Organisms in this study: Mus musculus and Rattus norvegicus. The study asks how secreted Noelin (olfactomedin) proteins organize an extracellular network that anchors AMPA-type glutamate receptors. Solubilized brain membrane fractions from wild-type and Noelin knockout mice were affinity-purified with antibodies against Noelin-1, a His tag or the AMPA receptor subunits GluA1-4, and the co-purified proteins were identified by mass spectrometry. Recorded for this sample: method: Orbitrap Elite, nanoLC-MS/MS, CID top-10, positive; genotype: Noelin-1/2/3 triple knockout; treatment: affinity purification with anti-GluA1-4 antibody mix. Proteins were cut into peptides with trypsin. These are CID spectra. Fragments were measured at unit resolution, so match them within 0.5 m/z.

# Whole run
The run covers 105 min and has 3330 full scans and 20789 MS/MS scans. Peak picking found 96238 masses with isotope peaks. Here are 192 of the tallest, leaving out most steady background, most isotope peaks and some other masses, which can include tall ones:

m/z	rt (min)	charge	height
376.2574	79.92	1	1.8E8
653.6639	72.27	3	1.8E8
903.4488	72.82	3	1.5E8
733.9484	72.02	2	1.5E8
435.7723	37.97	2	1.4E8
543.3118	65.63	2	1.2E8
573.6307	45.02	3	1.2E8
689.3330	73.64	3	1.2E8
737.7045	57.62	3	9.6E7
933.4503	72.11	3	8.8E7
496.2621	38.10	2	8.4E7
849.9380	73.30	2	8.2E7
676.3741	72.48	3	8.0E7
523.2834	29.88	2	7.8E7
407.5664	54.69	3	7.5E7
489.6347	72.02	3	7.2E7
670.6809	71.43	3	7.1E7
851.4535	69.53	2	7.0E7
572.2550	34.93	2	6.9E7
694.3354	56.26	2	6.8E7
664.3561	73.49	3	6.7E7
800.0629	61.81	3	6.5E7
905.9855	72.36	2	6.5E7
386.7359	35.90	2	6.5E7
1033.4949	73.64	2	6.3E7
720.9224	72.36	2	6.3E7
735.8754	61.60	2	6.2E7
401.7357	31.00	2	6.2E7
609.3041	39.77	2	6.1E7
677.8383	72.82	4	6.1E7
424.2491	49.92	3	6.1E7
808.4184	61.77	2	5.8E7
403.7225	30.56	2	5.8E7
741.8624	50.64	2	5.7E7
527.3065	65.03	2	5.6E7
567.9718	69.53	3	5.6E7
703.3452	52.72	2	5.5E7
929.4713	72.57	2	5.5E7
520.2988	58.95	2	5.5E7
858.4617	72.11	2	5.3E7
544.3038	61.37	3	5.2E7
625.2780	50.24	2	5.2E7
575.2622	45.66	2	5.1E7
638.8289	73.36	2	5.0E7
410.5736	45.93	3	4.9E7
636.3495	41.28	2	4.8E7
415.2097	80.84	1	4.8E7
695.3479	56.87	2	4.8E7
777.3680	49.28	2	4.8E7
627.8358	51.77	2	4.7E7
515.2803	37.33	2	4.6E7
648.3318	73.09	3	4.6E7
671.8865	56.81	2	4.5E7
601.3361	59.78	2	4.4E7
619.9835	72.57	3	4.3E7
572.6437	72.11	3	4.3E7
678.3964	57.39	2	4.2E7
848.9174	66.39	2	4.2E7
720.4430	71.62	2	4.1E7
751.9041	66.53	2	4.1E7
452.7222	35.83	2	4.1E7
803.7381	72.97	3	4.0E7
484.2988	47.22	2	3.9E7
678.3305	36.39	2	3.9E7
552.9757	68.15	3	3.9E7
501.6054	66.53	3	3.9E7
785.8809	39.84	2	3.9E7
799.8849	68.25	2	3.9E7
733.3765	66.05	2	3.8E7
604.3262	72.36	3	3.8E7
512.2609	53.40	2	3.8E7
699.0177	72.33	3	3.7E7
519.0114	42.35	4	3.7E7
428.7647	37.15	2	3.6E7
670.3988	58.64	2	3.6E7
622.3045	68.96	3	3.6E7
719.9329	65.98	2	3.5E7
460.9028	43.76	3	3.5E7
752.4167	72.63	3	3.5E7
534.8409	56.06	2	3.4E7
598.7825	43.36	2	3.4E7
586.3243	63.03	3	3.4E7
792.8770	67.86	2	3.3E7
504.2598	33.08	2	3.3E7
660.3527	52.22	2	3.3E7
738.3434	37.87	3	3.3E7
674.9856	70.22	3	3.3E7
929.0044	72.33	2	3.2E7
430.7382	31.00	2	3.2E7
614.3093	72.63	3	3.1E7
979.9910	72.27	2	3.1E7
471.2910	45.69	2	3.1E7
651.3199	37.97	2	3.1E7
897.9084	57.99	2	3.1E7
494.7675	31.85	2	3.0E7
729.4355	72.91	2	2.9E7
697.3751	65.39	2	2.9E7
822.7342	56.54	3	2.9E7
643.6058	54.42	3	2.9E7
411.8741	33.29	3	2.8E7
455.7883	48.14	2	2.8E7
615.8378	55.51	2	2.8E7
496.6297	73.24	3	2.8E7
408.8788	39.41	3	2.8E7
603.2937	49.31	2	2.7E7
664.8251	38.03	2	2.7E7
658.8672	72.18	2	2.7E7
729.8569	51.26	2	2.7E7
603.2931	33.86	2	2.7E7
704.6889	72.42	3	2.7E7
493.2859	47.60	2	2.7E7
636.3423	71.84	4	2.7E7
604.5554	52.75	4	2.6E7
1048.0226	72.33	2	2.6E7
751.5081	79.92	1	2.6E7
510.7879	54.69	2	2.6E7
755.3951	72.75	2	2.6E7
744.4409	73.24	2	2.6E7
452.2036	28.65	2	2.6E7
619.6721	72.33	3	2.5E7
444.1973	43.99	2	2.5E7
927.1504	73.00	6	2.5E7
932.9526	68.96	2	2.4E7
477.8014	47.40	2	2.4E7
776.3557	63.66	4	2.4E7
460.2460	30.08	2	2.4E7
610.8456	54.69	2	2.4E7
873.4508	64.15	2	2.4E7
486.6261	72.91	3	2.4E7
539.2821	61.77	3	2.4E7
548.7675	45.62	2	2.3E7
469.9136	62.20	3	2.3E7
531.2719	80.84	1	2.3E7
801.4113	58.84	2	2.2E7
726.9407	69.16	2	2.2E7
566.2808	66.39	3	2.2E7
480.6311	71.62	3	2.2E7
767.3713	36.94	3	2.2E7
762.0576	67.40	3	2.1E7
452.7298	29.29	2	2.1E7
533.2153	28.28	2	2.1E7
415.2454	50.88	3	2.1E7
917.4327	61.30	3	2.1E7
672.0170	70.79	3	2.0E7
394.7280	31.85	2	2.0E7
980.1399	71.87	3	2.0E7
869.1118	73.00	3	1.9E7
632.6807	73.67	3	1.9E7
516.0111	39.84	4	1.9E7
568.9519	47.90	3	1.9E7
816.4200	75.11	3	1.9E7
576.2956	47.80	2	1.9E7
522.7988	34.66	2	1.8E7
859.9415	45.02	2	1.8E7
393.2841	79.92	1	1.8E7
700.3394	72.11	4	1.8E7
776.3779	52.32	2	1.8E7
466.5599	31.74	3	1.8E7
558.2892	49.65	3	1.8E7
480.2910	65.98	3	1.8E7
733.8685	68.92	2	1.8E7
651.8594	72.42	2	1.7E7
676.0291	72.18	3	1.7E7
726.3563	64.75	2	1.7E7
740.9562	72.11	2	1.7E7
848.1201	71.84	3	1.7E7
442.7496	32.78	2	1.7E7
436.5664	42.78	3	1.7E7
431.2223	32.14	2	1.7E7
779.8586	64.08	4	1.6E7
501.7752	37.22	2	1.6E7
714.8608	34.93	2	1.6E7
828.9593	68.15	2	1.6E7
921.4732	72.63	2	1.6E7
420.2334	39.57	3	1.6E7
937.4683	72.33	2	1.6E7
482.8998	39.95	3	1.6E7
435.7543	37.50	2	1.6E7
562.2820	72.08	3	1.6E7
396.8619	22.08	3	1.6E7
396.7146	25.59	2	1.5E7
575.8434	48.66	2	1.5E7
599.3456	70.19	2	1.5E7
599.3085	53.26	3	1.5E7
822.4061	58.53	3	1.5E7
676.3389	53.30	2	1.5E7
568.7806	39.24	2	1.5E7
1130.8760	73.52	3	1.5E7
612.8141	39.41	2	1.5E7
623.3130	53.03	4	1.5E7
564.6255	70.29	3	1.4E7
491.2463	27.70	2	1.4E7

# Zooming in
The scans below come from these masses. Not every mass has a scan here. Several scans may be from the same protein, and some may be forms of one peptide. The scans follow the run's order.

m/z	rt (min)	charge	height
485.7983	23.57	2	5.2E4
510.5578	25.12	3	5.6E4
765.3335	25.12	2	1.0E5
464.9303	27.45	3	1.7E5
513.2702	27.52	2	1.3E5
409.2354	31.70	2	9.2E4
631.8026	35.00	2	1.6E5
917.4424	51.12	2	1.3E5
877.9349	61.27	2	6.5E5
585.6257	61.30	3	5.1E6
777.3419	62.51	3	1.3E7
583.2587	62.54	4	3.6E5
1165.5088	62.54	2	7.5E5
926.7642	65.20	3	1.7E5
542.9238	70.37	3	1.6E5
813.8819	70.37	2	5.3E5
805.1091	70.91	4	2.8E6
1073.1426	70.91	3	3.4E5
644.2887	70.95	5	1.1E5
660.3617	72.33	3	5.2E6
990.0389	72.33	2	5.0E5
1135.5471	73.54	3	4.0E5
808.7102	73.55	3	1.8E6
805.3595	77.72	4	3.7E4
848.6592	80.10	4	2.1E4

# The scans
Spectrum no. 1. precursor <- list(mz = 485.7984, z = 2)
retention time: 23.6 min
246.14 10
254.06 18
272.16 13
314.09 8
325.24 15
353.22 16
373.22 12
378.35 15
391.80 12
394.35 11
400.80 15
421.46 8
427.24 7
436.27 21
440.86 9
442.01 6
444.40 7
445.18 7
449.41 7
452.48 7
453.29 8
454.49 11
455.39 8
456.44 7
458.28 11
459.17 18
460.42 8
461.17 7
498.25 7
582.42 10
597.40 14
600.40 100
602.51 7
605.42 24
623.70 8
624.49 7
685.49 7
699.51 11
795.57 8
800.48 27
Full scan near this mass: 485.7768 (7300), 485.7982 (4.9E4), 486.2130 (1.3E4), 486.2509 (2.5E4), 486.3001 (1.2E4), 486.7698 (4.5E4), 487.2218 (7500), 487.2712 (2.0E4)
Fragment annotation:
b3-H2O 254.06
b3 272.16
b4-H2O 353.22
y3-NH3 373.22
y7 2+ 400.80
y8 2+ 436.27
y5-H2O 582.42
y5 600.40
y6 699.51
y7 800.48
Potential peptides: {"VATVPIKDK": "high, 85%"}
From: Microtubule-associated protein 4 (Map4, P27546)

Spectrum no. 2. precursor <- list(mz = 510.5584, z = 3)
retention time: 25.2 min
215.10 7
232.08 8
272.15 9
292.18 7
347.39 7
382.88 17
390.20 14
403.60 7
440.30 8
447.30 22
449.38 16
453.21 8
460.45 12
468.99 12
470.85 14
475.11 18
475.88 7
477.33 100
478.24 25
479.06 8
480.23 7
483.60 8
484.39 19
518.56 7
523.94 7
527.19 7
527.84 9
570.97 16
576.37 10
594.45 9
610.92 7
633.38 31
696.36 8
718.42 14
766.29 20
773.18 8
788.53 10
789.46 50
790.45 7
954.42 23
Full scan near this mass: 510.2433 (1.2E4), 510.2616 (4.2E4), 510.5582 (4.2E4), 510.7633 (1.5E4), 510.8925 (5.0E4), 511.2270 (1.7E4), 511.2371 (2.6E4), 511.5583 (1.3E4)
Fragment annotation:
b2 292.18
y7 2+ 382.88
y3 390.20
y8 2+ or b8-H2O 2+ 440.30
b8 2+ 449.38
y9 2+ or b9-H2O 2+ 468.99
y4 477.33
y4 isotope 478.24
y10-H2O 2+ 523.94
b10 2+ 527.19
b11 2+ 570.97
y5 576.37
b5 594.45
y12-H2O 2+ 610.92
y6 633.38
b7 766.29
b9 954.42
Potential peptides: {"YQSSQGDMGVSQSR": "very high, 99%"}
From: Protein TANC2 (Tanc2, A2A690)

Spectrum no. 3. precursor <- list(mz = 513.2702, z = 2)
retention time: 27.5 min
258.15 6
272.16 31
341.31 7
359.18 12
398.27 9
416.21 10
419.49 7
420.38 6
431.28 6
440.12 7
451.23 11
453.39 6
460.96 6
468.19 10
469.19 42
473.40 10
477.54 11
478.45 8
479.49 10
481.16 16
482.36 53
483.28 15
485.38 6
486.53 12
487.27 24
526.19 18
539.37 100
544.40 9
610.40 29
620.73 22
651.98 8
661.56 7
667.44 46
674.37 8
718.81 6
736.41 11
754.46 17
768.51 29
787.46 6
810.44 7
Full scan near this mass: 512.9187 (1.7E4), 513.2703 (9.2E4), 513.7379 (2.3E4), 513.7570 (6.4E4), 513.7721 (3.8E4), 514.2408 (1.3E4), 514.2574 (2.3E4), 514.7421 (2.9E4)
Fragment annotation:
b3 258.15
y2 272.16
b4-H2O 341.31
b4 359.18
b5-H2O 398.27
b5 416.21
y4 482.36
y4 isotope 483.28
b6 487.27
b7-H2O 526.19
y5 539.37
b7 544.40
y6 610.40
y7 667.44
b9-H2O 736.41
b9 754.46
y8 768.51
Potential peptides: {"AGETGAGPLPR": "very high, 99%"}
From: Dystrophia myotonica WD repeat-containing protein (Dmwd, Q08274)

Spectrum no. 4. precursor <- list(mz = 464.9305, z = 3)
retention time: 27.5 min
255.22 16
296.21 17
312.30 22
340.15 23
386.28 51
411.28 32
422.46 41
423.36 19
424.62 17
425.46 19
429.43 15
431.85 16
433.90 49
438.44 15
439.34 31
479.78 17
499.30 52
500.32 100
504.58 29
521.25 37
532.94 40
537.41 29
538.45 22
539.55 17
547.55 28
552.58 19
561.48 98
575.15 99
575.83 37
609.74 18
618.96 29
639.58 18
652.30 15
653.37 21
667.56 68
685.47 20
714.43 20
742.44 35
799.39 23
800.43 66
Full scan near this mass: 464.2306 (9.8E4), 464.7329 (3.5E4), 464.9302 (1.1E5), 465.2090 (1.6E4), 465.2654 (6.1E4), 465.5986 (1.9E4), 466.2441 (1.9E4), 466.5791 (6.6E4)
Fragment annotation:
y2-NH3 255.22
b2-NH3 296.21
y3-NH3 312.30
y4 386.28
y5 499.30
b9 2+ 504.58
b10 2+ 532.94
b11-H2O 2+ 552.58
b11 2+ 561.48
b12 2+ or y12-H2O 2+ 609.74
y12 2+ 618.96
y7 685.47
y8 742.44
Potential peptides: {"RRPQIGGELGGPR": "high, 95%"}
From: Sodium/calcium exchanger 2 (Slc8a2, Q8K596)

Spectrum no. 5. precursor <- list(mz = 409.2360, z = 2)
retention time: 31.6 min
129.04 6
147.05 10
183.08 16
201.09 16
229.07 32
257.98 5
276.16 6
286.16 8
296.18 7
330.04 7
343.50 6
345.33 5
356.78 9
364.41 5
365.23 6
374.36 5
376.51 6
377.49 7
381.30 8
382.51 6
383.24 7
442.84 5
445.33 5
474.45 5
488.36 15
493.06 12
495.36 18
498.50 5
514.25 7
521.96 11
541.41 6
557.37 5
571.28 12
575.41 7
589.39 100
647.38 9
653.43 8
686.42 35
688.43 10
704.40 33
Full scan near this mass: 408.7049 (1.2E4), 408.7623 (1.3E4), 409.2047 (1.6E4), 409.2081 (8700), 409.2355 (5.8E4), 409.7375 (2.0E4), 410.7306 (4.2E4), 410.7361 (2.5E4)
Fragment annotation:
y1-H2O 129.04
y1 147.05
a2 201.09
b2 229.07
y2 276.16
y5-H2O 2+ 286.16
b3 330.04
y4 488.36
y5-H2O 571.28
y5 589.39
b6-H2O 653.43
y6 704.40
Potential peptides: {"LDTVLEK": "moderate, 80%"}

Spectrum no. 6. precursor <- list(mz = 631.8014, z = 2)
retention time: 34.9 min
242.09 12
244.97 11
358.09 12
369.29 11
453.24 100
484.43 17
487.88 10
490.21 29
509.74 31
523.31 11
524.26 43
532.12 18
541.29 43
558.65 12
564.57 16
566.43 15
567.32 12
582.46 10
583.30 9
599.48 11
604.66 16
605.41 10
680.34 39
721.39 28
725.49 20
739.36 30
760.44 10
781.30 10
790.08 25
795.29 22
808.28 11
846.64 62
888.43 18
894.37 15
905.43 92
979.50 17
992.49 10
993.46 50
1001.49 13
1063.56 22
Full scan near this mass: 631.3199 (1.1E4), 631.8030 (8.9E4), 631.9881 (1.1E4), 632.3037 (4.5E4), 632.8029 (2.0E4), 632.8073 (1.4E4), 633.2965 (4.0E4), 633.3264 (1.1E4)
Fragment annotation:
b2 244.97
b3 358.09
y8 2+ 453.24
y9 2+ 509.74
y5 524.26
b10 2+ 541.29
y6 680.34
b6-H2O 721.39
b6 739.36
y7 808.28
y8-NH3 888.43
y8 905.43
b9-H2O 992.49
b9-NH3 993.46
y9-NH3 1001.49
b10-H2O 1063.56
Potential peptides: {"EDLPQRPSSAY": "very high, 99%"}
From: Protein TANC2 (Tanc2, A2A690)

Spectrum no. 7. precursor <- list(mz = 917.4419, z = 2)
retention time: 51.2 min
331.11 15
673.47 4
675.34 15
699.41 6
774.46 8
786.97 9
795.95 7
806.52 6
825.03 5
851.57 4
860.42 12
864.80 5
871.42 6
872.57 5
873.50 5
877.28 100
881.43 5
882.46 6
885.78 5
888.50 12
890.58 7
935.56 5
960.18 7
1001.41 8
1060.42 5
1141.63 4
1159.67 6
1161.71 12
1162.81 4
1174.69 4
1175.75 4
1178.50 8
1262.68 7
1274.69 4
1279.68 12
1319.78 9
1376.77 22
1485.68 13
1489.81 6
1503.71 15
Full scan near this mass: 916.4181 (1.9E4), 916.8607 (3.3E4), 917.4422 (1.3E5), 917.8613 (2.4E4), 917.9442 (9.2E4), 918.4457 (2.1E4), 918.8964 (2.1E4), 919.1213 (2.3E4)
Fragment annotation:
y3 331.11
b7 673.47
y6 675.34
y7 774.46
y15-H2O 2+ 786.97
y15 2+ 795.95
y16-H2O 2+ 851.57
y16 2+ 860.42
y8-NH3 871.42
y8 888.50
y9 1001.41
b10 1060.42
b11-H2O 1141.63
b11 1159.67
y10 1161.71
y10 isotope 1162.81
y11 1262.68
y12 1319.78
y13 1376.77
b14-H2O 1485.68
y14 1489.81
b14 1503.71
Potential peptides: {"NETLGGTC(cam)LNVGC(pam)IPSK": "moderate, 70%"}
From: Dihydrolipoyl dehydrogenase, mitochondrial (Dld, O08749), if the peptide is right

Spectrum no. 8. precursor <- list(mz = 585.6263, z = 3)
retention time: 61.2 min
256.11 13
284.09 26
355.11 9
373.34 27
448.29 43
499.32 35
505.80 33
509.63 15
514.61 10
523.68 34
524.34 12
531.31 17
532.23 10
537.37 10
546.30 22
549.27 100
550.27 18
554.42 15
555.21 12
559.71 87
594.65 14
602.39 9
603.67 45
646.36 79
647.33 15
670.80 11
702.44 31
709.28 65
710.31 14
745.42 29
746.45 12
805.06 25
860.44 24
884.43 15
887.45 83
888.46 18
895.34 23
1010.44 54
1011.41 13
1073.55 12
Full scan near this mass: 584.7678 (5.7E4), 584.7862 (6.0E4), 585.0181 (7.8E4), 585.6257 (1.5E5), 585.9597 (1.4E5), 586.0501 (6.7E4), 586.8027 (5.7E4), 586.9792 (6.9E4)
Fragment annotation:
y6 2+ 355.11
b6 2+ 373.34
y7 2+ 448.29
b4 499.32
y8 2+ 505.80
b8 2+ 523.68
y5-H2O 531.31
y9-H2O 2+ 546.30
y5 549.27
y5 isotope 550.27
b9 2+ 603.67
b5 646.36
b5 isotope 647.33
y6 709.28
y6 isotope 710.31
b6 745.42
b6 isotope 746.45
b13 2+ 805.06
b7 860.44
y7 895.34
y8 1010.44
y8 isotope 1011.41
Potential peptides: {"RTIQFVDWC(cam)PTGFK": "very high, 99%"}
From: Tubulin alpha-1A chain (Tuba1a, P68369) (or a close relative)

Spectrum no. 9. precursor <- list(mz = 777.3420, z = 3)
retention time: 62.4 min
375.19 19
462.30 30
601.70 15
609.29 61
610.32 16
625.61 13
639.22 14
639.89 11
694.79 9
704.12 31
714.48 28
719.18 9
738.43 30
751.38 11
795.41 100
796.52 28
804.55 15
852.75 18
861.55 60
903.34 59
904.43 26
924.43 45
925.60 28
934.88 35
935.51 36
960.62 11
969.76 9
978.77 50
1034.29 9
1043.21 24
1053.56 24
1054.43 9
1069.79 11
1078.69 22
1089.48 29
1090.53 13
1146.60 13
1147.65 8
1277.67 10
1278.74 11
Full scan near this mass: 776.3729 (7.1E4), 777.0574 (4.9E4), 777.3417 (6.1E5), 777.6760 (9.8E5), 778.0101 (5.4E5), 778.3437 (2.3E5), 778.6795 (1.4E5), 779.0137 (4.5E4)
Fragment annotation:
y3 375.19
y4 462.30
y5 609.29
y5 isotope 610.32
b11 2+ 639.22
b12-H2O 2+ 694.79
b12 2+ 704.12
y13 2+ 714.48
y6 738.43
y7 795.41
y7 isotope 796.52
b6 804.55
b15 2+ 861.55
b7 903.34
b7 isotope 904.43
y8 924.43
y8 isotope 925.60
b16 2+ 934.88
b8 960.62
b17 2+ 978.77
b18 2+ 1043.21
y9 1053.56
y9 isotope 1054.43
b19 2+ 1078.69
b9 1089.48
b9 isotope 1090.53
b10 1146.60
b10 isotope 1147.65
b11 1277.67
Potential peptides: {"AFVHWYVGEGMEEGEFSEAR": "very high, 99%"}
From: Tubulin alpha-1A chain (Tuba1a, P68369) (or a close relative)

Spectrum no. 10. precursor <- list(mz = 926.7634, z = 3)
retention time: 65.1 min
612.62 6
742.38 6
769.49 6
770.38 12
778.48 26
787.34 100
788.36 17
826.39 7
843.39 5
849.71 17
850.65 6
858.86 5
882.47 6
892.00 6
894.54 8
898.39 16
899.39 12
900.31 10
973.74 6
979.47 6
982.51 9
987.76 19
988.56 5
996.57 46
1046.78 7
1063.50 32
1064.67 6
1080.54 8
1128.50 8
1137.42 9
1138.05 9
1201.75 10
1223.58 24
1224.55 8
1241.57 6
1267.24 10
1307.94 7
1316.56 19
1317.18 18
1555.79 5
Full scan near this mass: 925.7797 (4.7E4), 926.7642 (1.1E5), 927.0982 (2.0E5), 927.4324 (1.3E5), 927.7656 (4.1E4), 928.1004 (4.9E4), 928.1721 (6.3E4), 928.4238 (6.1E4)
Fragment annotation:
b6 742.38
y7-NH3 770.38
b14 2+ 778.48
y7 787.34
y7 isotope 788.36
b15-H2O 2+ or b15-NH3 2+ 849.71
y8-H2O 898.39
b9-NH3 982.51
b17 2+ 996.57
y9 1063.50
y9 isotope 1064.67
b19 2+ 1080.54
b10 1128.50
b20 2+ 1137.42
b21 2+ 1201.75
y10 1223.58
y10 isotope 1224.55
b11 1241.57
b22 2+ 1267.24
b23 2+ 1316.56
b14 1555.79
Potential peptides: {"AYHEQLSVAEIT(fo)NAC(cam)FEPANQMVK": "very low, 35%"}
From: Tubulin alpha-1A chain (Tuba1a, P68369) (or a close relative), if the peptide is right

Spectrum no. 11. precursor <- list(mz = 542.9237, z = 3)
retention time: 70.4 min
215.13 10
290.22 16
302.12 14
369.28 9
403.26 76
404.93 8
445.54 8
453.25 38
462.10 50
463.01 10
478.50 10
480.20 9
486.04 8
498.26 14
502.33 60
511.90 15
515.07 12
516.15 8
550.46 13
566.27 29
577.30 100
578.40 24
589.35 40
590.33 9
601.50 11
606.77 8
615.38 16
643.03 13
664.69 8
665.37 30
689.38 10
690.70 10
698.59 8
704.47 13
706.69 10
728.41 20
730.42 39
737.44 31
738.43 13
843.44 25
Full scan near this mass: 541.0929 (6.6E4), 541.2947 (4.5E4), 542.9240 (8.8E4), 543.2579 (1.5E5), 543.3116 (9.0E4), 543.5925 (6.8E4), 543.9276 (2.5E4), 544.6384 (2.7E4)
Fragment annotation:
b2 215.13
y6 2+ 369.28
y7 2+ 462.10
y4 480.20
y5 577.30
y5 isotope 578.40
b5 589.35
b5 isotope 590.33
y10 2+ 643.03
b6 704.47
y6 737.44
y6 isotope 738.43
Potential peptides: {"TIQFVDWC(cam)PT(fo)GFK": "high, 85%"}
From: Tubulin alpha-1A chain (Tuba1a, P68369) (or a close relative)

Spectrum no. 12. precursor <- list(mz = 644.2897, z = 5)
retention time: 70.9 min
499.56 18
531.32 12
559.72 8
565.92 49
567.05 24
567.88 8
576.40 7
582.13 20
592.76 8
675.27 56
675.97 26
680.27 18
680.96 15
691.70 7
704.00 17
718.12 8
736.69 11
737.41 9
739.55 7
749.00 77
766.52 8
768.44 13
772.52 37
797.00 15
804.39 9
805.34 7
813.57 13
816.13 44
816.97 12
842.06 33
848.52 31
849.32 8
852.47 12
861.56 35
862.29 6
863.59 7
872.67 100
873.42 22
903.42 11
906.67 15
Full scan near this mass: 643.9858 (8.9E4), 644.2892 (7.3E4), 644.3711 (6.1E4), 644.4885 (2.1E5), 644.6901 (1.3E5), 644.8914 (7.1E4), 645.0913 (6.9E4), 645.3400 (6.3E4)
Against scan 9, the neutral mass is about 887.41 Da heavier. The peaks in common include that scan's b6, b7, b12 2+ and b15 2+.
Fragment annotation:
y5 531.32
b12 2+ 704.00
y13 2+ 749.00
b13 2+ 768.44
y21 3+ 772.52
b14 2+ 797.00
b6 804.39
y14 2+ 813.57
y15 2+ 842.06
b15-H2O 2+ 852.47
b15 2+ 861.56
b7 903.42
y16 2+ or y8 906.67
Potential peptides: {"AFVHWYVGEGMEEGEFSEAREDMAALEK": "high, 90%"}
From: Tubulin alpha-1A chain (Tuba1a, P68369) (or a close relative)

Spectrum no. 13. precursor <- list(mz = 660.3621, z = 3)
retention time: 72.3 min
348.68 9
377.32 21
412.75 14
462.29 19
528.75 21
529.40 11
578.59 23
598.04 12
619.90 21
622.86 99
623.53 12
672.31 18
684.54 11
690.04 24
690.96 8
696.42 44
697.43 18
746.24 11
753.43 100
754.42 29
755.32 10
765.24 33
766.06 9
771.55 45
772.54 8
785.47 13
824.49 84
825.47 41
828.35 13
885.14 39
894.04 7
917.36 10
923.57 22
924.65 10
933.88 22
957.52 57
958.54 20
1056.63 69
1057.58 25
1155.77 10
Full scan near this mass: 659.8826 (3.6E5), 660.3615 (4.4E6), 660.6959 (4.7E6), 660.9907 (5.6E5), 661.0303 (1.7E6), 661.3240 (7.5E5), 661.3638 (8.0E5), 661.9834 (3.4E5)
Fragment annotation:
y6 2+ 348.68
y7 2+ 377.32
y8 2+ 412.75
y9 2+ 462.29
b10 2+ 528.75
b11 2+ 578.59
y12 2+ 598.04
y18 3+ 622.86
b6 672.31
y14 2+ 690.04
y6 696.42
y6 isotope 697.43
y7 753.43
y7 isotope 754.42
y15 2+ 771.55
b7 785.47
y8 824.49
y8 isotope 825.47
y16 2+ 828.35
y17 2+ 885.14
b18 2+ 917.36
y9 923.57
y9 isotope 924.65
y18 2+ 933.88
b9 957.52
b9 isotope 958.54
b10 1056.63
b10 isotope 1057.58
b11 1155.77
Potential peptides: {"IPNIYAIGDVVAGPMLAHK": "very high, 99%"}
From: Dihydrolipoyl dehydrogenase, mitochondrial (Dld, O08749)

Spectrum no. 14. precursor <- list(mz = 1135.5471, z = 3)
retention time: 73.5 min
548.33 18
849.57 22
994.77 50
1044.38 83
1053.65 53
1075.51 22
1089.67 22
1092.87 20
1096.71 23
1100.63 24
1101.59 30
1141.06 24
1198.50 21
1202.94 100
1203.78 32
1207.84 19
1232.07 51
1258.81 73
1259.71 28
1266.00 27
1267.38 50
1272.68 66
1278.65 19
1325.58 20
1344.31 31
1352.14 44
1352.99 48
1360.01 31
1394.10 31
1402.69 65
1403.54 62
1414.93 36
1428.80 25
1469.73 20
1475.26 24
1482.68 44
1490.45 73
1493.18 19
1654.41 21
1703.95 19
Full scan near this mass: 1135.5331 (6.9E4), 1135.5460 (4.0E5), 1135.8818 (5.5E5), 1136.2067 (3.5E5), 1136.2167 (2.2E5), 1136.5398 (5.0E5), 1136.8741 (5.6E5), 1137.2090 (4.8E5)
Fragment annotation: none made
Potential peptides: no reliable match

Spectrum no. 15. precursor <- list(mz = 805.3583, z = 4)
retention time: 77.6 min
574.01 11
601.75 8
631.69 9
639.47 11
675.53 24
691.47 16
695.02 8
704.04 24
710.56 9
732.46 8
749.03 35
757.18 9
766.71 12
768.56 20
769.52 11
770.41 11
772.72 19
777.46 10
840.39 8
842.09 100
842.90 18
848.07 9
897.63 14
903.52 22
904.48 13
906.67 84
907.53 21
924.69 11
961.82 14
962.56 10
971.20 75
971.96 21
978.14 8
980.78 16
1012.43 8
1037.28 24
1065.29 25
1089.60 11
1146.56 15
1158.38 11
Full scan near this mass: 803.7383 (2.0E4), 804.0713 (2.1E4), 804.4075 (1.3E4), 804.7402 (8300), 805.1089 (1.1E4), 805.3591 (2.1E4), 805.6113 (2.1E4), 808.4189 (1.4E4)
Fragment annotation:
b10 2+ 574.01
b11 2+ 639.47
y12 2+ 675.53
b12 2+ 704.04
y19 3+ 710.56
y13 2+ 749.03
b13 2+ 768.56
y7 777.46
y15 2+ 842.09
b7 903.52
b7 isotope 904.48
y16 2+ or y8 906.67
y17 2+ 971.20
y19 2+ 1065.29
b9 1089.60
b10 1146.56
y21 2+ 1158.38
Potential peptides: {"AFVHWYVGEGMEEGEFSEAREDMAALEK with an M+1 precursor": "low, 40%"}
From: Tubulin alpha-1A chain (Tuba1a, P68369) (or a close relative), if the peptide is right

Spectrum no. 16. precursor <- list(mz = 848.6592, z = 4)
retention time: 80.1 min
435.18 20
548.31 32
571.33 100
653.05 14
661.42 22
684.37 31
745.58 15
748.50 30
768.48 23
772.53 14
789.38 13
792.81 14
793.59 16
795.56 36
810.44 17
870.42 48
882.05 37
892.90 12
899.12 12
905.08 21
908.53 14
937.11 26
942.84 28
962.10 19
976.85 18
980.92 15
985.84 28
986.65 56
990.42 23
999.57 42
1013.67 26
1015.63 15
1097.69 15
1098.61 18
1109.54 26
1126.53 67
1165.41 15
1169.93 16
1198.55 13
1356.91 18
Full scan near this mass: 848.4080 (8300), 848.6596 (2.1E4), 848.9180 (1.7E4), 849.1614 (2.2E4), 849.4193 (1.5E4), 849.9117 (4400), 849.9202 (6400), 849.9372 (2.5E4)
Fragment annotation: none made
Potential peptides: no reliable match

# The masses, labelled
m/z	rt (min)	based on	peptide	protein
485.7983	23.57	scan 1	VATVPIKDK	Map4
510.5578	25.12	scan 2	YQSSQGDMGVSQSR	Tanc2
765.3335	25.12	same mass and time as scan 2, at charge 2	YQSSQGDMGVSQSR	Tanc2
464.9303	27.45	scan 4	RRPQIGGELGGPR	Slc8a2
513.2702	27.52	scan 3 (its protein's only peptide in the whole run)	AGETGAGPLPR	Dmwd (rests on one peptide)
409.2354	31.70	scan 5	LDTVLEK (uncertain)	-
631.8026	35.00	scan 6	EDLPQRPSSAY	Tanc2
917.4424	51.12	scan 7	NETLGGTC(cam)LNVGC(pam)IPSK (uncertain)	Dld, if the peptide is right
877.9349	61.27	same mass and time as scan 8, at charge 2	RTIQFVDWC(cam)PTGFK	Tuba1a (or a close relative)
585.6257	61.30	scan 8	RTIQFVDWC(cam)PTGFK	Tuba1a (or a close relative)
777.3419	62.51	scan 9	AFVHWYVGEGMEEGEFSEAR	Tuba1a (or a close relative)
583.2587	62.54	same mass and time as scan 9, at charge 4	AFVHWYVGEGMEEGEFSEAR	Tuba1a (or a close relative)
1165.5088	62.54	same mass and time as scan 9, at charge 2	AFVHWYVGEGMEEGEFSEAR	Tuba1a (or a close relative)
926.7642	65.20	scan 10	AYHEQLSVAEIT(fo)NAC(cam)FEPANQMVK (only a guess)	Tuba1a (or a close relative), if the peptide is right
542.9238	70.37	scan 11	TIQFVDWC(cam)PT(fo)GFK	Tuba1a (or a close relative)
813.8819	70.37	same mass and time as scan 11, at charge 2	TIQFVDWC(cam)PT(fo)GFK	Tuba1a (or a close relative)
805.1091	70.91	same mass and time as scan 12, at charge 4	AFVHWYVGEGMEEGEFSEAREDMAALEK	Tuba1a (or a close relative)
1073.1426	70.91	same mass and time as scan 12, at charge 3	AFVHWYVGEGMEEGEFSEAREDMAALEK	Tuba1a (or a close relative)
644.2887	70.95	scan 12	AFVHWYVGEGMEEGEFSEAREDMAALEK	Tuba1a (or a close relative)
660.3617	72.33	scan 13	IPNIYAIGDVVAGPMLAHK	Dld
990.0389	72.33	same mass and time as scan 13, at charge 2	IPNIYAIGDVVAGPMLAHK	Dld
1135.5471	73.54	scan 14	not assigned	-
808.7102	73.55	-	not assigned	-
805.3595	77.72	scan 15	AFVHWYVGEGMEEGEFSEAREDMAALEK with an M+1 precursor (only a guess)	Tuba1a (or a close relative), if the peptide is right
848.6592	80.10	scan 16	not assigned	-

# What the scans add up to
- Scans 2 and 6: 2 peptides of Protein TANC2 (Tanc2, A2A690). These scans cover residues 1648-1661 and 1699-1709 of its 1994 residues.
- Scans 8, 9, 11 and 12: 4 peptides of Tubulin alpha-1A chain (Tuba1a, P68369). These scans cover residues 339-352 and 403-430 of its 451 residues. Each could also come from a close relative. Scans 10 and 15 may belong here too.